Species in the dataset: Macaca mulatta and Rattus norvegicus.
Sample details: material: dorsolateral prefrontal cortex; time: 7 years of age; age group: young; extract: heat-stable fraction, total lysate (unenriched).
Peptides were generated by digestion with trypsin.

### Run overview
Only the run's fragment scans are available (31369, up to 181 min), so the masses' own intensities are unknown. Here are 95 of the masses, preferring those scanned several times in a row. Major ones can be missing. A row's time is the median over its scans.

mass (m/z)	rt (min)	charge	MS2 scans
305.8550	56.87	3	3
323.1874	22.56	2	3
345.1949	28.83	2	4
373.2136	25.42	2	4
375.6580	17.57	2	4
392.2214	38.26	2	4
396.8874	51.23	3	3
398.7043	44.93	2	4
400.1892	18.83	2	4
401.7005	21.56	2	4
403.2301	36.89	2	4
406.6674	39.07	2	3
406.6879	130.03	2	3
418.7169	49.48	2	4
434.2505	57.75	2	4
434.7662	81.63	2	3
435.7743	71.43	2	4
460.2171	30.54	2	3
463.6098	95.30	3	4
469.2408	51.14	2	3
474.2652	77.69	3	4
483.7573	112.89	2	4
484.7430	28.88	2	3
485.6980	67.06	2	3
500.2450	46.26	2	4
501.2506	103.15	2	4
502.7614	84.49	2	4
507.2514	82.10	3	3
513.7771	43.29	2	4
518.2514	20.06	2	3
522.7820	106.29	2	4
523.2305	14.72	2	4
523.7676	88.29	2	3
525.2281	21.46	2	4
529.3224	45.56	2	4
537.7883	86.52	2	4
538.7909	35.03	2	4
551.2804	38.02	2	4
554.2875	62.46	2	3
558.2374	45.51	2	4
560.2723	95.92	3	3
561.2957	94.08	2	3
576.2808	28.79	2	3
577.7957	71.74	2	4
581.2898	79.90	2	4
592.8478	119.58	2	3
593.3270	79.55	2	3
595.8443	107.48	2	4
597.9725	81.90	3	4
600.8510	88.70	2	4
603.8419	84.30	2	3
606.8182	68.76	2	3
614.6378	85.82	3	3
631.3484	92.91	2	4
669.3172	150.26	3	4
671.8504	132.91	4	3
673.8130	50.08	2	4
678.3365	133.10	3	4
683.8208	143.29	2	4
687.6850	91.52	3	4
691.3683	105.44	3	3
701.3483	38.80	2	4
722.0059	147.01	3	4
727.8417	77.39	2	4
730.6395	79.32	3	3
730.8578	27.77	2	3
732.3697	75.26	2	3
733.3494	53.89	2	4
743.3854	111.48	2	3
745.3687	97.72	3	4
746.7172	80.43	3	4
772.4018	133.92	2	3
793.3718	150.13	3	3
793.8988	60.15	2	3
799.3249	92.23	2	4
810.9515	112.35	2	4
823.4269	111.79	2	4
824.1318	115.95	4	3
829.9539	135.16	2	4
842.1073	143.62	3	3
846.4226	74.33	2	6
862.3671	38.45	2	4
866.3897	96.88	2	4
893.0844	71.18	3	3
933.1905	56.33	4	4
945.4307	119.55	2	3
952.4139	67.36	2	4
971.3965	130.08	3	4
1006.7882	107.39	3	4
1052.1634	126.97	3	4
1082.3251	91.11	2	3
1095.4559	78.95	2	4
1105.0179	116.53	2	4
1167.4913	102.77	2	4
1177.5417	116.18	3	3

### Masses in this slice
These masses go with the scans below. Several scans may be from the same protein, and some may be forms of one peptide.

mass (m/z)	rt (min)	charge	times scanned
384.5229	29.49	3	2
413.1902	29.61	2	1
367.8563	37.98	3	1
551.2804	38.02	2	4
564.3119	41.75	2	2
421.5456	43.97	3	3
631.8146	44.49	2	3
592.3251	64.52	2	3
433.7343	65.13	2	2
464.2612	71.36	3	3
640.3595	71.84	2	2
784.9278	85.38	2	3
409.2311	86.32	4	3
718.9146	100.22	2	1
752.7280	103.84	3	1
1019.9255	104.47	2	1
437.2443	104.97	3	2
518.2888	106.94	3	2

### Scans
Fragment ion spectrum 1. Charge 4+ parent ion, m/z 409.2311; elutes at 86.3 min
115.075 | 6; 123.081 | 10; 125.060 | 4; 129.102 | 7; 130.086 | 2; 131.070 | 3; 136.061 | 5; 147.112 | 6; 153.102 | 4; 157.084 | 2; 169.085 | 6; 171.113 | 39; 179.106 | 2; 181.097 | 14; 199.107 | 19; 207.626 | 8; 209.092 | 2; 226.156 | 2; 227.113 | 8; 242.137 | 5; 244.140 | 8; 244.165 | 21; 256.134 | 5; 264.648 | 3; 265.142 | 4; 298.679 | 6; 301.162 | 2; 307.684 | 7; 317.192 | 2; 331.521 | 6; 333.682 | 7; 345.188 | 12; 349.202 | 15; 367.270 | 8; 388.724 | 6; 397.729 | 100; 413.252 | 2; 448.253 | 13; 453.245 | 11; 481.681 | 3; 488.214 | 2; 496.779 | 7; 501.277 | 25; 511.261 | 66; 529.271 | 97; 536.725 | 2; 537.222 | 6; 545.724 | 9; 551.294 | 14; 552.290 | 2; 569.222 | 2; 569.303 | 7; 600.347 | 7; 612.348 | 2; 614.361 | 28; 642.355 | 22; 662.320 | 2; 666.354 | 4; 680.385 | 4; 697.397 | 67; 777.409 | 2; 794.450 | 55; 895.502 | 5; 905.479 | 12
Peak labels: [(147.11, "y1"), (244.17, "y2"), (600.35, "y5"), (697.40, "y6"), (349.20, "y6(2+)"), (794.45, "y7"), (397.73, "y7(2+)"), (895.50, "y8"), (448.25, "y8(2+)"), (496.78, "y9(2+)"), (331.52, "y9(3+)"), (244.14, "b2"), (345.19, "b3"), (529.27, "b5"), (265.14, "b5(2+)"), (642.36, "b6"), (129.10, "y1-H2O"), (130.09, "y1-NH3"), (226.16, "y2-H2O"), (388.72, "y7-H2O(2+)"), (227.11, "b2-NH3"), (511.26, "b5-H2O"), (256.13, "b5-H2O(2+)"), (317.19, "a3"), (501.28, "a5"), (614.36, "a6"), (171.11, "internal-TP-CO"), (181.10, "internal-TP-H2O"), (199.11, "internal-TP"), (551.29, "internal-PPARE")]
Peptide matches: {"SRTPSLPTPPAREPK": "firm, 99%"}

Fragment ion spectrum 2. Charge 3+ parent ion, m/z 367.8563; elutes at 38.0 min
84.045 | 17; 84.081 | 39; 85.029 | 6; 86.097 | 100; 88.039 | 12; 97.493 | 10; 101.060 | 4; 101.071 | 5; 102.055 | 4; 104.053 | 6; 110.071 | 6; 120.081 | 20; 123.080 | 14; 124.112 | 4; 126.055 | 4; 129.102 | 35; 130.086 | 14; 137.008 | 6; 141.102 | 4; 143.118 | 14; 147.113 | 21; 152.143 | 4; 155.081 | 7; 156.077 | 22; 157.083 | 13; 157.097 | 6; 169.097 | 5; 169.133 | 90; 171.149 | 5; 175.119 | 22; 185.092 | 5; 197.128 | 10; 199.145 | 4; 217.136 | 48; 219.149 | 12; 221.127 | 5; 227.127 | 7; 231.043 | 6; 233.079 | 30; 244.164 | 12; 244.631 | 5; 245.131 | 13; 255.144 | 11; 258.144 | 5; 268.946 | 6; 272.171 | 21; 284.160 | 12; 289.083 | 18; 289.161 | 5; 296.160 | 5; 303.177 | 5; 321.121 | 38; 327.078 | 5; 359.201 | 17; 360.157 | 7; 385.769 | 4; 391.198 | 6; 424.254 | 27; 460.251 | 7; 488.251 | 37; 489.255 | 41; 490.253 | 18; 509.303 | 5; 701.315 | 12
Peak labels: [(175.12, "y1"), (272.17, "y2"), (359.20, "y3"), (460.25, "y4"), (185.09, "b2"), (284.16, "b3"), (255.14, "y2-NH3"), (701.32, "y7-H2O"), (157.10, "a2"), (88.04, "immonium D")]
Peptide matches: {"SPVVSGDTSPR": "good, 90%"}

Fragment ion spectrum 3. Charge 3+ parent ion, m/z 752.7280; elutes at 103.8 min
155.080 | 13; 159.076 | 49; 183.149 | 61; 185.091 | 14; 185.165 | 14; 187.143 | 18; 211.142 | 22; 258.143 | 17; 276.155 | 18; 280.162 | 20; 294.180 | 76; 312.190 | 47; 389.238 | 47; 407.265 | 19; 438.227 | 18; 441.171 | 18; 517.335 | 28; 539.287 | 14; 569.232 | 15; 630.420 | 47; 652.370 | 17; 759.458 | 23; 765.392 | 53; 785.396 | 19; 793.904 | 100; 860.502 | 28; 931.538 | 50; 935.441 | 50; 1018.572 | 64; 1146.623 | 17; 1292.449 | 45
Peak labels: [(276.16, "y2"), (389.24, "y3"), (517.34, "y4"), (630.42, "y5"), (759.46, "y6"), (860.50, "y7"), (931.54, "y8"), (1018.57, "y9"), (1146.62, "y10"), (765.39, "y14(2+)"), (793.90, "y15(2+)"), (159.08, "b2"), (258.14, "y2-H2O"), (785.40, "y15-NH3(2+)"), (438.23, "b5-H2O"), (539.29, "b6-H2O"), (652.37, "b7-H2O"), (155.08, "internal-GP"), (183.15, "internal-PL-CO"), (185.09, "internal-SP"), (211.14, "internal-PL"), (294.18, "internal-PLT-H2O"), (312.19, "internal-PLT")]
Peptide matches: {"TGSPLTIGPGNDQSATEIKIEK": "firm, 99%"}

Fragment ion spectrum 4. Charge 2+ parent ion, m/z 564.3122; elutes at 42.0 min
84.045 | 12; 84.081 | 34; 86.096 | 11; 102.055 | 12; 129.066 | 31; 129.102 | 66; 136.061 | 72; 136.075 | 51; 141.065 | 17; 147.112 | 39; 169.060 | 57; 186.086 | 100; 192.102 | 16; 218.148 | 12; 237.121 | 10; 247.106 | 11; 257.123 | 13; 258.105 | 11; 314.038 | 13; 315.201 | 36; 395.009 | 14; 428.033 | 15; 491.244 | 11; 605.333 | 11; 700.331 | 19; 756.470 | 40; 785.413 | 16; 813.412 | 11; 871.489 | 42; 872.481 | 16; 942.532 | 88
Peak labels: [(147.11, "y1"), (218.15, "y2"), (315.20, "y3"), (756.47, "y7"), (871.49, "y8"), (942.53, "y9"), (186.09, "b2"), (257.12, "b3"), (700.33, "b7"), (813.41, "b8"), (129.10, "y1-H2O"), (169.06, "b2-NH3"), (258.11, "internal-AN[+0.9840]A"), (84.05, "immonium Q-NH3"), (84.08, "immonium K-NH3"), (86.10, "immonium L/I")]
Peptide matches: {"GQAN[+0.9840]ATRIPAK": "firm, 99%"}

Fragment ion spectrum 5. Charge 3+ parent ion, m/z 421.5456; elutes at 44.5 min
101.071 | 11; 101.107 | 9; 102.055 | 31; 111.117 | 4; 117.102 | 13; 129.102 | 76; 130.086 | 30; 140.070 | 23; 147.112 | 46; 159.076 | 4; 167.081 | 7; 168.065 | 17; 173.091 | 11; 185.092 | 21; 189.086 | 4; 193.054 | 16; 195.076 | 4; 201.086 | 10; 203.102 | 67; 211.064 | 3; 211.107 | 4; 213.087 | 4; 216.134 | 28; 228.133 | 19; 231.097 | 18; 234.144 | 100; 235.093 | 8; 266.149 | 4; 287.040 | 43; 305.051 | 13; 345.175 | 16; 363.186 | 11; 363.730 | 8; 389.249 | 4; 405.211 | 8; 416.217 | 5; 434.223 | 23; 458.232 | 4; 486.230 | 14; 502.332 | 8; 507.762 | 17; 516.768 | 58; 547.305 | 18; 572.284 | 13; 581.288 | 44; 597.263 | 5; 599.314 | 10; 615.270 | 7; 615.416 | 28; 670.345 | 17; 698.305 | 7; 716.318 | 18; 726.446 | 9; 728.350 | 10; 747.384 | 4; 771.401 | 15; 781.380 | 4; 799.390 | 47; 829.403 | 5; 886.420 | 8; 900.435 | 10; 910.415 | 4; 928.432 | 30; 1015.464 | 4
Peak labels: [(147.11, "y1"), (234.14, "y2"), (363.19, "y3"), (434.22, "y4"), (547.31, "y5"), (747.38, "y7"), (516.77, "y9(2+)"), (581.29, "y10(2+)"), (231.10, "b2"), (716.32, "b6"), (829.40, "b7"), (900.44, "b8"), (129.10, "y1-H2O"), (130.09, "y1-NH3"), (216.13, "y2-H2O"), (345.18, "y3-H2O"), (173.09, "y3-H2O(2+)"), (416.22, "y4-H2O"), (507.76, "y9-H2O(2+)"), (572.28, "y10-H2O(2+)"), (213.09, "b2-H2O"), (698.31, "b6-H2O"), (203.10, "a2"), (201.09, "internal-AE"), (486.23, "internal-EERA"), (101.11, "immonium K"), (102.06, "immonium E")]
Peptide matches: {"TEERAELAESK": "firm, 99%"}

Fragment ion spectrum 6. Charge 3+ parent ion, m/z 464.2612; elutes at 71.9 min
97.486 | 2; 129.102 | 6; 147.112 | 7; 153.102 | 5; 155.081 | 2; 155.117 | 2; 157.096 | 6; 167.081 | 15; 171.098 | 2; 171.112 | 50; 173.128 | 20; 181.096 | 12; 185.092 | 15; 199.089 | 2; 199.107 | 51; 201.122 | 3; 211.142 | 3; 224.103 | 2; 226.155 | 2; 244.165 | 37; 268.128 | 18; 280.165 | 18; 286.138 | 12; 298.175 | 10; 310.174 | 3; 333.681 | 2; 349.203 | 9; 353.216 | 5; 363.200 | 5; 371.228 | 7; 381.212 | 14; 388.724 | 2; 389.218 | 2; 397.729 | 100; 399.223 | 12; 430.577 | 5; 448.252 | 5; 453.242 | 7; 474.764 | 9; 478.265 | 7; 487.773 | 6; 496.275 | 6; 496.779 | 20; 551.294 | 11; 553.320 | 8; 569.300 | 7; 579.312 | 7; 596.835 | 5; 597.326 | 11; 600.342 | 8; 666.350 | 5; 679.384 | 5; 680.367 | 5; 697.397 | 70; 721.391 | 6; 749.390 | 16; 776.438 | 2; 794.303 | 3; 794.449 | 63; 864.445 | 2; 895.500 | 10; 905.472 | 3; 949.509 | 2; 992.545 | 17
Against scan 1, the neutral mass is about 243.13 Da lighter. Shared peaks include that scan's y5, y6, y6(2+), y7, y7(2+), y8, y8(2+) and y9(2+). Shifted by that mass: that scan's b5 to 286.14 (b3 here), b6 to 399.22 (b4 here).
Peak labels: [(147.11, "y1"), (244.17, "y2"), (600.34, "y5"), (697.40, "y6"), (349.20, "y6(2+)"), (794.45, "y7"), (397.73, "y7(2+)"), (895.50, "y8"), (448.25, "y8(2+)"), (992.55, "y9"), (496.78, "y9(2+)"), (553.32, "y10(2+)"), (596.84, "y11(2+)"), (430.58, "y12(3+)"), (199.11, "b2"), (286.14, "b3"), (399.22, "b4"), (496.28, "b5"), (597.33, "b6"), (129.10, "y1-H2O"), (226.16, "y2-H2O"), (679.38, "y6-H2O"), (680.37, "y6-NH3"), (776.44, "y7-H2O"), (388.72, "y7-H2O(2+)"), (389.22, "y7-NH3(2+)"), (487.77, "y9-H2O(2+)"), (181.10, "b2-H2O"), (268.13, "b3-H2O"), (381.21, "b4-H2O"), (478.27, "b5-H2O"), (579.31, "b6-H2O"), (171.11, "a2"), (371.23, "a4"), (157.10, "internal-PS-CO"), (167.08, "internal-PS-H2O"), (173.13, "internal-SL-CO"), (185.09, "internal-PS"), (201.12, "internal-SL"), (211.14, "internal-LP"), (280.17, "internal-PSL-H2O"), (298.18, "internal-PSL"), (551.29, "internal-PPARE")]
Peptide matches: {"TPSLPTPPAREPK": "good, 95%"}

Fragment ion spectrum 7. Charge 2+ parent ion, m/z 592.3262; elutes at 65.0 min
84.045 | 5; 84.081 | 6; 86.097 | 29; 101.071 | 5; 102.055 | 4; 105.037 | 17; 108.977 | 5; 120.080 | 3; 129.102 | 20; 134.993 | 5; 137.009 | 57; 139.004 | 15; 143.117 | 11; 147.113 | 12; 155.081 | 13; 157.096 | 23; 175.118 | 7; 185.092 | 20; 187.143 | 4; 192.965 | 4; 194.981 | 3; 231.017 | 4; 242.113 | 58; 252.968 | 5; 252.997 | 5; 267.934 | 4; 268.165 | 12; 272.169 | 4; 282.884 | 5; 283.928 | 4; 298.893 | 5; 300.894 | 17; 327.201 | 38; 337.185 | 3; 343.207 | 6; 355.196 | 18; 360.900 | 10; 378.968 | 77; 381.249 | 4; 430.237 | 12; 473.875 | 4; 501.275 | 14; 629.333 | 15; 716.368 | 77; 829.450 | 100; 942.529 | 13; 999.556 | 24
Peak labels: [(175.12, "y1"), (272.17, "y2"), (343.21, "y3"), (430.24, "y4"), (501.28, "y5"), (629.33, "y6"), (716.37, "y7"), (829.45, "y8"), (942.53, "y9"), (999.56, "y10"), (185.09, "b2"), (242.11, "b3"), (355.20, "b4"), (337.19, "b4-H2O"), (157.10, "a2"), (327.20, "a4"), (155.08, "internal-PG"), (268.17, "internal-PGI"), (381.25, "internal-PGII"), (84.05, "immonium Q-NH3"), (86.10, "immonium L/I"), (101.07, "immonium Q")]
Peptide matches: {"SPGIISQASAPR": "firm, 99%"}

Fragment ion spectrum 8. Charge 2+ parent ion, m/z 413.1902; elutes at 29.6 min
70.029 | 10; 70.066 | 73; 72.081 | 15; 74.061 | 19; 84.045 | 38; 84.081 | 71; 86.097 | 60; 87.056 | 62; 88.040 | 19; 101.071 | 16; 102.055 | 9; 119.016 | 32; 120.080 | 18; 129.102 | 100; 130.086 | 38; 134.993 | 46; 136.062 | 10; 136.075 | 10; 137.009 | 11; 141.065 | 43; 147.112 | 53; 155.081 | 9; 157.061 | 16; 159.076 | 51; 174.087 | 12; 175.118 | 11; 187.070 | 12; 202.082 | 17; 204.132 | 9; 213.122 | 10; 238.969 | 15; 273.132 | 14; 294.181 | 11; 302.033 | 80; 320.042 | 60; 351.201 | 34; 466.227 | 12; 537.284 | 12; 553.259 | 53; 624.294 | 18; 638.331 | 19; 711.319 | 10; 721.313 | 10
Peak labels: [(147.11, "y1"), (294.18, "y2"), (351.20, "y3"), (466.23, "y4"), (553.26, "y5"), (624.29, "y6"), (202.08, "b2"), (129.10, "y1-H2O"), (130.09, "y1-NH3"), (87.06, "a1"), (174.09, "a2"), (84.08, "immonium K-NH3"), (88.04, "immonium D"), (120.08, "immonium F")]
Peptide matches: {"NSASDGFK": "firm, 99%"}

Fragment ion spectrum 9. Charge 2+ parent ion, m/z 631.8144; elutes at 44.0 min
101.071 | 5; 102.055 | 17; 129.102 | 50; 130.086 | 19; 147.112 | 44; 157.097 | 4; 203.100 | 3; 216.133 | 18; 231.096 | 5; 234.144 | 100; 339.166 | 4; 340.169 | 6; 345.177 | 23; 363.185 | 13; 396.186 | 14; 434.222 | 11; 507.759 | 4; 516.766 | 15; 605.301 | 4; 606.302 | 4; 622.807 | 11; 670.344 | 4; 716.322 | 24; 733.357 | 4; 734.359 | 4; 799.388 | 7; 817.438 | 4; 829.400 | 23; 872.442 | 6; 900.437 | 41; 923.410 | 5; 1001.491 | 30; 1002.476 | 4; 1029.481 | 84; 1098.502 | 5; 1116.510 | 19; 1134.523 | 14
The same neutral mass as scan 5, in a different charge state. The peaks in common include that scan's b6, b7, b8, y1, y2, y3, y4 and y9(2+).
Peak labels: [(147.11, "y1"), (234.14, "y2"), (363.19, "y3"), (434.22, "y4"), (516.77, "y9(2+)"), (231.10, "b2"), (716.32, "b6"), (829.40, "b7"), (900.44, "b8"), (1029.48, "b9"), (1116.51, "b10"), (129.10, "y1-H2O"), (130.09, "y1-NH3"), (216.13, "y2-H2O"), (345.18, "y3-H2O"), (507.76, "y9-H2O(2+)"), (1098.50, "b10-H2O"), (203.10, "a2"), (872.44, "a8"), (622.81, "parent-H2O(2+)"), (102.06, "immonium E")]
Peptide matches: {"TEERAELAESK": "firm, 99%"}

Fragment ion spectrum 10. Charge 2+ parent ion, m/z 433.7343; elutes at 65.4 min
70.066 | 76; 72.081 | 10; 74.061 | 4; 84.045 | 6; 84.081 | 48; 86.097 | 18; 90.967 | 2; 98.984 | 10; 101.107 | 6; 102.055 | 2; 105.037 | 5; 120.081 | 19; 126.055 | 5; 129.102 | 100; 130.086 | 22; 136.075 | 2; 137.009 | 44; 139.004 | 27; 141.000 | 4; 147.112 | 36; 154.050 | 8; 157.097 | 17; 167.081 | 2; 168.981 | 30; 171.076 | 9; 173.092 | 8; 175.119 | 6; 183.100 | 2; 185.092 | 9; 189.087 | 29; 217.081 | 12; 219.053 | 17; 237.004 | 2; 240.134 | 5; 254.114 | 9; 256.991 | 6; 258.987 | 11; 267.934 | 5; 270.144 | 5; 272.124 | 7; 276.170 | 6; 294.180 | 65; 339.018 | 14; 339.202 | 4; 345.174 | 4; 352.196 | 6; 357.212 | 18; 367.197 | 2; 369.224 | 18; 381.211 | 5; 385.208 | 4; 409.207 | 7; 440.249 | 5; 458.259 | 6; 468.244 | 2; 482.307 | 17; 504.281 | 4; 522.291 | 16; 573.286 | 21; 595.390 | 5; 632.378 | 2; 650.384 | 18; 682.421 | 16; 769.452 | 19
Peak labels: [(147.11, "y1"), (294.18, "y2"), (409.21, "y3"), (522.29, "y4"), (650.38, "y5"), (217.08, "b2"), (345.17, "b3"), (458.26, "b4"), (573.29, "b5"), (129.10, "y1-H2O"), (130.09, "y1-NH3"), (276.17, "y2-H2O"), (504.28, "y4-H2O"), (632.38, "y5-H2O"), (381.21, "y6-H2O(2+)"), (440.25, "b4-H2O"), (189.09, "a2"), (357.21, "internal-KLD"), (84.05, "immonium E-H2O"), (84.08, "immonium K-NH3"), (86.10, "immonium L/I"), (101.11, "immonium K"), (102.06, "immonium E"), (120.08, "immonium F")]
Peptide matches: {"SEKLDFK": "firm, 99%"}

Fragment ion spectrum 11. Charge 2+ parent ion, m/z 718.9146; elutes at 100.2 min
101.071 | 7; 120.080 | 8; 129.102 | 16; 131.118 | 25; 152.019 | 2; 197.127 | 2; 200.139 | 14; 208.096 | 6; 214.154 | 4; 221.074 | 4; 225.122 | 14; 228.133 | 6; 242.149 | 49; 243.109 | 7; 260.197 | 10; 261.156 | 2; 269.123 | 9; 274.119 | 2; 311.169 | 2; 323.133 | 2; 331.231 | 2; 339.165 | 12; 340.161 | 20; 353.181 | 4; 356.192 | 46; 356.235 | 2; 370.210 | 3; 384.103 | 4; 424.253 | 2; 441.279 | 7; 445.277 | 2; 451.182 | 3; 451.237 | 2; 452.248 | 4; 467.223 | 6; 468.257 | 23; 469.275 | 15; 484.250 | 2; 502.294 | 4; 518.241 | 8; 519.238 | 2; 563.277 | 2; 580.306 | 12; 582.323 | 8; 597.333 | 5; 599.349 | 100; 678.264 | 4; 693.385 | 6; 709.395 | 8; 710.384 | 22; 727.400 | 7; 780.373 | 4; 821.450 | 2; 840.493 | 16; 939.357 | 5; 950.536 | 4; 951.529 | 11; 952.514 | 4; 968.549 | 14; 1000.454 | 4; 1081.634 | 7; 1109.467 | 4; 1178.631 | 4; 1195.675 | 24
Peak labels: [(260.20, "y2"), (331.23, "y3"), (445.28, "y4"), (502.29, "y5"), (599.35, "y6"), (840.49, "y8"), (968.55, "y9"), (1081.63, "y10"), (1195.68, "y11"), (242.15, "b2"), (356.19, "b3"), (469.28, "b4"), (597.33, "b5"), (582.32, "y6-NH3"), (710.38, "y7-NH3"), (951.53, "y9-NH3"), (225.12, "b2-NH3"), (339.17, "b3-NH3"), (452.25, "b4-NH3"), (580.31, "b5-NH3"), (693.39, "b6-NH3"), (821.45, "b7-NH3"), (214.15, "a2"), (441.28, "a4"), (200.14, "internal-AK"), (228.13, "internal-NL"), (243.11, "internal-QN"), (269.12, "internal-PGN"), (340.16, "internal-PGNA"), (370.21, "internal-QLQ"), (468.26, "internal-PGNAK"), (484.25, "internal-QNLQ"), (101.07, "immonium Q")]
Peptide matches: {"LQNLQLQPGNAKL": "firm, 99%"}

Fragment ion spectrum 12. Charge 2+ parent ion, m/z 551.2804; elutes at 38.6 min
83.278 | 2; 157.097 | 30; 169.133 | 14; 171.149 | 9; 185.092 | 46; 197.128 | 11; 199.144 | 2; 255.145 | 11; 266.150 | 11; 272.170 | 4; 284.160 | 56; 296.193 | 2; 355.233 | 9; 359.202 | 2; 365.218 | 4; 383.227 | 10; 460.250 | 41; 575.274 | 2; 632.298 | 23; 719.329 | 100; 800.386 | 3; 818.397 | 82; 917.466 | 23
Same neutral mass as scan 2, at another charge. Recurring here: that scan's b2, b3, y2, y3 and y4.
Peak labels: [(272.17, "y2"), (359.20, "y3"), (460.25, "y4"), (575.27, "y5"), (632.30, "y6"), (719.33, "y7"), (818.40, "y8"), (917.47, "y9"), (185.09, "b2"), (284.16, "b3"), (383.23, "b4"), (255.15, "y2-NH3"), (800.39, "y8-H2O"), (266.15, "b3-H2O"), (365.22, "b4-H2O"), (157.10, "a2"), (355.23, "a4"), (169.13, "internal-PV-CO"), (171.15, "internal-VV-CO"), (197.13, "internal-PV"), (199.14, "internal-VV"), (296.19, "internal-PVV")]
Peptide matches: {"SPVVSGDTSPR": "firm, 99%"}

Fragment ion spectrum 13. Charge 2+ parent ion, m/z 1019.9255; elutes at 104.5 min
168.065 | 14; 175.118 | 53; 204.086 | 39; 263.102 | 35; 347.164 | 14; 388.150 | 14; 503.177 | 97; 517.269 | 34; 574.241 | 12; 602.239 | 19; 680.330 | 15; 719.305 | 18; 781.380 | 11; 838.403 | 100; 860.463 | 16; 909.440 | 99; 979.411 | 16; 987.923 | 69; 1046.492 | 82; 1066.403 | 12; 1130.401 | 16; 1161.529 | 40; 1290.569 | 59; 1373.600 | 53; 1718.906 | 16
Peak labels: [(175.12, "y1"), (347.16, "y3"), (517.27, "y5"), (680.33, "y6"), (781.38, "y7"), (838.40, "y8"), (909.44, "y9"), (1046.49, "y10"), (1161.53, "y11"), (1290.57, "y12"), (719.31, "y13(2+)"), (388.15, "b3"), (503.18, "b4"), (602.24, "b5"), (1130.40, "b9"), (1373.60, "y13-CH4SO"), (1066.40, "b9-CH4SO"), (987.92, "parent-CH4SO(2+)"), (263.10, "internal-FD")]
Peptide matches: {"[-17.0265]-QEFDVM[+15.9949]EDHAGTYGLGDR": "firm, 99%"}

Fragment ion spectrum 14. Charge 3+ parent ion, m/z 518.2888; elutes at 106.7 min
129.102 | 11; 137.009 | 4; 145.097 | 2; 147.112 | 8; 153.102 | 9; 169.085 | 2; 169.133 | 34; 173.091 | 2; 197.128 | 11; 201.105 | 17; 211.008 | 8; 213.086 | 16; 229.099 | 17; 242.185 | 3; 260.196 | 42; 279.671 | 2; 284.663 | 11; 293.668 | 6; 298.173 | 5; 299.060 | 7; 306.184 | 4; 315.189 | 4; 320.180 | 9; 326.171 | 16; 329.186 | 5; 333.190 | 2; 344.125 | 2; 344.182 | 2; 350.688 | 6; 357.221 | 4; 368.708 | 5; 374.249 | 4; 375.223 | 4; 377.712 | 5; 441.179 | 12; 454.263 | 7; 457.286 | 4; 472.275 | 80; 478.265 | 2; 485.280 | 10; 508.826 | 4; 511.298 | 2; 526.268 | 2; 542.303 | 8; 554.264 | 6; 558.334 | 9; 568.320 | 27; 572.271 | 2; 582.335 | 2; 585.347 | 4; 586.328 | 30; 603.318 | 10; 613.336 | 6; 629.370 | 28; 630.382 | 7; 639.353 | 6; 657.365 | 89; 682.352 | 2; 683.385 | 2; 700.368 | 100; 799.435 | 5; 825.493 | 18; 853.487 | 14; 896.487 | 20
Peak labels: [(147.11, "y1"), (260.20, "y2"), (375.22, "y3"), (472.28, "y4"), (603.32, "y5"), (700.37, "y6"), (350.69, "y6(2+)"), (799.44, "y7"), (896.49, "y8"), (357.22, "b3"), (485.28, "b4"), (586.33, "b5"), (293.67, "b5(2+)"), (657.37, "b6"), (329.19, "b6(2+)"), (377.71, "b7(2+)"), (853.49, "b8"), (129.10, "y1-H2O"), (242.19, "y2-H2O"), (454.26, "y4-H2O"), (682.35, "y6-H2O"), (568.32, "b5-H2O"), (284.66, "b5-H2O(2+)"), (639.35, "b6-H2O"), (320.18, "b6-H2O(2+)"), (368.71, "b7-H2O(2+)"), (457.29, "a4"), (558.33, "a5"), (629.37, "a6"), (825.49, "a8"), (145.10, "internal-TA-CO"), (169.13, "internal-PV-CO"), (173.09, "internal-TA"), (197.13, "internal-PV"), (201.11, "internal-PM-CO"), (213.09, "internal-PD"), (229.10, "internal-PM"), (326.17, "internal-PDL"), (344.13, "internal-MPD"), (441.18, "internal-PMPD"), (554.26, "internal-PMPDL")]
Peptide matches: {"SRLQTAPVPMPDLK": "firm, 99%"}

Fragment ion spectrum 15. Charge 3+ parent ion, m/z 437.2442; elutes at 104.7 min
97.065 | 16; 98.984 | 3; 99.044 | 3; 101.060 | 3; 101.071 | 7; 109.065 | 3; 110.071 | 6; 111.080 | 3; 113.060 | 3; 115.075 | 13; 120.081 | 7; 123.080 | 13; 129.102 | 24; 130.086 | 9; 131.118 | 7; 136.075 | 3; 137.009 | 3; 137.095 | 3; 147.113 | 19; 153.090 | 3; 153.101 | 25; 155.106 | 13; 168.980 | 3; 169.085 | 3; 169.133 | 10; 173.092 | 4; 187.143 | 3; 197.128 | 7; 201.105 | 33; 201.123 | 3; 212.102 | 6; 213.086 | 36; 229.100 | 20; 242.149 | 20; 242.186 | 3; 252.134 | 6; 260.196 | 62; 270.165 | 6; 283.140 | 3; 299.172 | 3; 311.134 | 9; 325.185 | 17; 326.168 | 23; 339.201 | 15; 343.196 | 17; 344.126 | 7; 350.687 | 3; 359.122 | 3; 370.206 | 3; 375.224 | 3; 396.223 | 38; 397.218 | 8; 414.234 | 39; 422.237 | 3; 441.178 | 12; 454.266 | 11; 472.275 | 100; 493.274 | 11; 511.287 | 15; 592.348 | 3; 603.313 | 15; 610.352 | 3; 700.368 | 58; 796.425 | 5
Against scan 14, this peptide measures about 243.13 Da lighter. The peaks in common include that scan's y1, y2, y3, y4, y5, y6 and y6(2+). Moved by the same mass: that scan's b4 to 242.15 (b2 here), b5 to 343.20 (b3 here), b6 to 414.23 (b4 here), b8 to 610.35 (b6 here).
Peak labels: [(147.11, "y1"), (260.20, "y2"), (375.22, "y3"), (472.28, "y4"), (603.31, "y5"), (700.37, "y6"), (350.69, "y6(2+)"), (242.15, "b2"), (343.20, "b3"), (414.23, "b4"), (511.29, "b5"), (610.35, "b6"), (129.10, "y1-H2O"), (130.09, "y1-NH3"), (242.19, "y2-H2O"), (454.27, "y4-H2O"), (325.19, "b3-H2O"), (326.17, "b3-NH3"), (396.22, "b4-H2O"), (493.27, "b5-H2O"), (592.35, "b6-H2O"), (169.13, "internal-PV-CO"), (173.09, "internal-TA"), (197.13, "internal-PV"), (201.11, "internal-PM-CO"), (213.09, "internal-PD"), (229.10, "internal-PM"), (344.13, "internal-MPD"), (441.18, "internal-PMPD"), (101.07, "immonium Q")]
Peptide matches: {"LQTAPVPMPDLK": "firm, 99%"}

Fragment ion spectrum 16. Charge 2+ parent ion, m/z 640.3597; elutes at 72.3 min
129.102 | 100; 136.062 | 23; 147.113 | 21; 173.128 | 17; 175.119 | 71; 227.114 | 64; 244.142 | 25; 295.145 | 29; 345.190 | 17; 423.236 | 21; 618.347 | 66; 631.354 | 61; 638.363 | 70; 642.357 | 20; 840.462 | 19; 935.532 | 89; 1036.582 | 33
Relative to scan 1, the neutral mass is about 354.19 Da lighter. Shared peaks include that scan's b2, b3 and b6.
Peak labels: [(175.12, "y1"), (638.36, "y6"), (935.53, "y9"), (1036.58, "y10"), (244.14, "b2"), (345.19, "b3"), (642.36, "b6"), (840.46, "b8"), (423.24, "y4-NH3"), (227.11, "b2-NH3"), (631.35, "parent-H2O(2+)")]
Peptide matches: {"SRTPSLPTPPAR": "good, 90%"}

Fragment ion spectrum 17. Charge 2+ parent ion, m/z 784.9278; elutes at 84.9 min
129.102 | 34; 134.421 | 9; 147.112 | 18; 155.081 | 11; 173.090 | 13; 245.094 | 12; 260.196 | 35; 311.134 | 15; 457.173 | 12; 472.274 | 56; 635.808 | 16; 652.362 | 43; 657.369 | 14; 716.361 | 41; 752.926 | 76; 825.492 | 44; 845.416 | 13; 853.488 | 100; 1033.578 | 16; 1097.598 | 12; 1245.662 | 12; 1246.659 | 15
Relative to scan 14, the neutral mass is about 16.00 Da heavier. Recurring here: scan 14's b6, b8, y1, y2 and y4. Moved by the same mass: scan 14's y6 to 716.36.
Peak labels: [(147.11, "y1"), (260.20, "y2"), (472.27, "y4"), (716.36, "y6"), (657.37, "b6"), (853.49, "b8"), (129.10, "y1-H2O"), (652.36, "y6-CH4SO"), (1033.58, "b10-CH4SO"), (825.49, "a8"), (752.93, "parent-CH4SO(2+)"), (155.08, "internal-TA-H2O"), (173.09, "internal-TA"), (245.09, "internal-PM[+15.9949]"), (457.17, "internal-PM[+15.9949]PD")]
Peptide matches: {"SRLQTAPVPM[+15.9949]PDLK": "good, 90%"}

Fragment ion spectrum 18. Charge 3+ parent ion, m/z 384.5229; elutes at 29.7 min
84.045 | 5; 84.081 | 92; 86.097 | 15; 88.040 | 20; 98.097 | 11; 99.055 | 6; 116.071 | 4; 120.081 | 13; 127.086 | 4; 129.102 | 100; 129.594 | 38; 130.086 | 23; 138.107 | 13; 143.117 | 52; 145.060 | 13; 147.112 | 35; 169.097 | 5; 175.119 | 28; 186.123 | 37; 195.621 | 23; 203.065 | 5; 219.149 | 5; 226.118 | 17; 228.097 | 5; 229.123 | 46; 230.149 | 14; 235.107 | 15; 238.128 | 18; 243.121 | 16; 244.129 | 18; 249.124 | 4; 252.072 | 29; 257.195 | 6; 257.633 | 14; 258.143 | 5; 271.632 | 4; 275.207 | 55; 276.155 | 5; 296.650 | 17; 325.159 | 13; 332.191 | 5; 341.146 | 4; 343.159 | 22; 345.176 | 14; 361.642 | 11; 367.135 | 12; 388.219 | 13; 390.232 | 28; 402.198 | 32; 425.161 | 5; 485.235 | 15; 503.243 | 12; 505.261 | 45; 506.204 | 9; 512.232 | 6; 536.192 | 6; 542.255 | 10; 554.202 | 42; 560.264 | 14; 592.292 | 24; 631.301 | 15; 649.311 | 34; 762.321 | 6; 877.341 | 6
Peak labels: [(147.11, "y1"), (275.21, "y2"), (138.11, "y2(2+)"), (390.23, "y3"), (195.62, "y3(2+)"), (505.26, "y4"), (592.29, "y5"), (296.65, "y5(2+)"), (649.31, "y6"), (325.16, "y6(2+)"), (230.15, "b2"), (345.18, "b3"), (402.20, "b4"), (503.24, "b5"), (560.26, "b6"), (762.32, "b8"), (877.34, "b9"), (129.10, "y1-H2O"), (130.09, "y1-NH3"), (257.20, "y2-H2O"), (129.59, "y2-NH3(2+)"), (244.13, "y4-H2O(2+)"), (631.30, "y6-H2O"), (485.24, "b5-H2O"), (243.12, "b5-H2O(2+)"), (542.26, "b6-H2O"), (271.63, "b6-H2O(2+)"), (145.06, "internal-GS"), (203.07, "internal-SD"), (258.14, "internal-K[+14.0157]D"), (84.08, "immonium K-NH3"), (88.04, "immonium D")]
Peptide matches: {"SK[+14.0157]DGTGSDDKK": "fair, 80%", "SKD[+14.0157]GTGSDDKK": "speculative, 10%"}
Same sequence; the site is what is uncertain.

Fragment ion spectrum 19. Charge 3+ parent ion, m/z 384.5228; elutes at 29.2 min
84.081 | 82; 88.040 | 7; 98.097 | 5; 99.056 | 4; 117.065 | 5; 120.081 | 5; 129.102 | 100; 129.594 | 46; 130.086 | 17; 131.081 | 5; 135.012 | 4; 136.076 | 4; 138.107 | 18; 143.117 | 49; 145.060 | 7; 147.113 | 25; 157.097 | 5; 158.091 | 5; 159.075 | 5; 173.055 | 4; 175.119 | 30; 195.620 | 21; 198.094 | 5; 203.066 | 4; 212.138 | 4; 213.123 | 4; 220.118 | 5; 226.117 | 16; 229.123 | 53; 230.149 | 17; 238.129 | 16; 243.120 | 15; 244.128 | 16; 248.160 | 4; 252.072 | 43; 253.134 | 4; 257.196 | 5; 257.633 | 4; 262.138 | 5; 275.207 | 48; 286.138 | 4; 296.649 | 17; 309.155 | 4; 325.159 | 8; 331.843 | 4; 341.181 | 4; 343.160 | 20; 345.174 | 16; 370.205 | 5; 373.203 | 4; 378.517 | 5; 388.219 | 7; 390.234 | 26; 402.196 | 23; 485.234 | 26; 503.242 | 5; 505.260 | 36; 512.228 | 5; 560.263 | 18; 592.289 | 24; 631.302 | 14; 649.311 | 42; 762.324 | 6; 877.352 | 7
Peak labels: [(147.11, "y1"), (275.21, "y2"), (138.11, "y2(2+)"), (390.23, "y3"), (195.62, "y3(2+)"), (505.26, "y4"), (253.13, "y4(2+)"), (592.29, "y5"), (296.65, "y5(2+)"), (649.31, "y6"), (325.16, "y6(2+)"), (230.15, "b2"), (345.17, "b3"), (402.20, "b4"), (503.24, "b5"), (560.26, "b6"), (762.32, "b8"), (877.35, "b9"), (129.10, "y1-H2O"), (130.09, "y1-NH3"), (257.20, "y2-H2O"), (129.59, "y2-NH3(2+)"), (373.20, "y3-NH3"), (244.13, "y4-H2O(2+)"), (631.30, "y6-H2O"), (212.14, "b2-H2O"), (213.12, "b2-NH3"), (485.23, "b5-H2O"), (243.12, "b5-H2O(2+)"), (378.52, "parent-H2O(3+)"), (117.07, "internal-GS-CO"), (131.08, "internal-GT-CO"), (145.06, "internal-GS"), (159.08, "internal-GT"), (173.06, "internal-DG"), (203.07, "internal-SD"), (84.08, "immonium K-NH3"), (88.04, "immonium D")]
Peptide matches: {"SK[+14.0157]DGTGSDDKK": "good, 85%"}

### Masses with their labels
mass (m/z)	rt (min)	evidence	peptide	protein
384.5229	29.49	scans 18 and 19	SK[+14.0157]DGTGSDDKK	MAPT
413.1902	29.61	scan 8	NSASDGFK	SCP2
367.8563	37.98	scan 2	SPVVSGDTSPR	MAPT
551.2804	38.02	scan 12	SPVVSGDTSPR	MAPT
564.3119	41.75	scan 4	GQAN[+0.9840]ATRIPAK	MAPT
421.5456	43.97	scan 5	TEERAELAESK	TPM3
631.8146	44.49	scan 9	TEERAELAESK	TPM3
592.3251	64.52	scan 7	SPGIISQASAPR	DMTN
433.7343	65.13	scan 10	SEKLDFK	MAPT
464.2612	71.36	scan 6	TPSLPTPPAREPK	MAPT
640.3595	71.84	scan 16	SRTPSLPTPPAR	MAPT
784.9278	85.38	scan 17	SRLQTAPVPM[+15.9949]PDLK	MAPT
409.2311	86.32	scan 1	SRTPSLPTPPAREPK	MAPT
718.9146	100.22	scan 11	LQNLQLQPGNAKL	SCP2
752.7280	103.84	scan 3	TGSPLTIGPGNDQSATEIKIEK	SGIP1
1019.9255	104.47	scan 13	[-17.0265]-QEFDVM[+15.9949]EDHAGTYGLGDR	MAPT
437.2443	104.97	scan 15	LQTAPVPMPDLK	MAPT
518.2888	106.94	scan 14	SRLQTAPVPMPDLK	MAPT

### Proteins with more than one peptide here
- Scans 1, 2, 4, 6, 10, 12, 13, 14, 15, 16, 17, 18 and 19: 10 peptides of Microtubule-associated protein tau (MAPT, P57786). These scans cover residues 6-23, 131-141, 164-174, 228-242, 259-272, 359-365 and 414-424 of its 459 residues.
- Scans 8 and 11: 2 peptides of Sterol carrier protein 2 (SCP2, G7MH13). These scans cover residues 425-432 and 535-547 of its 547 residues.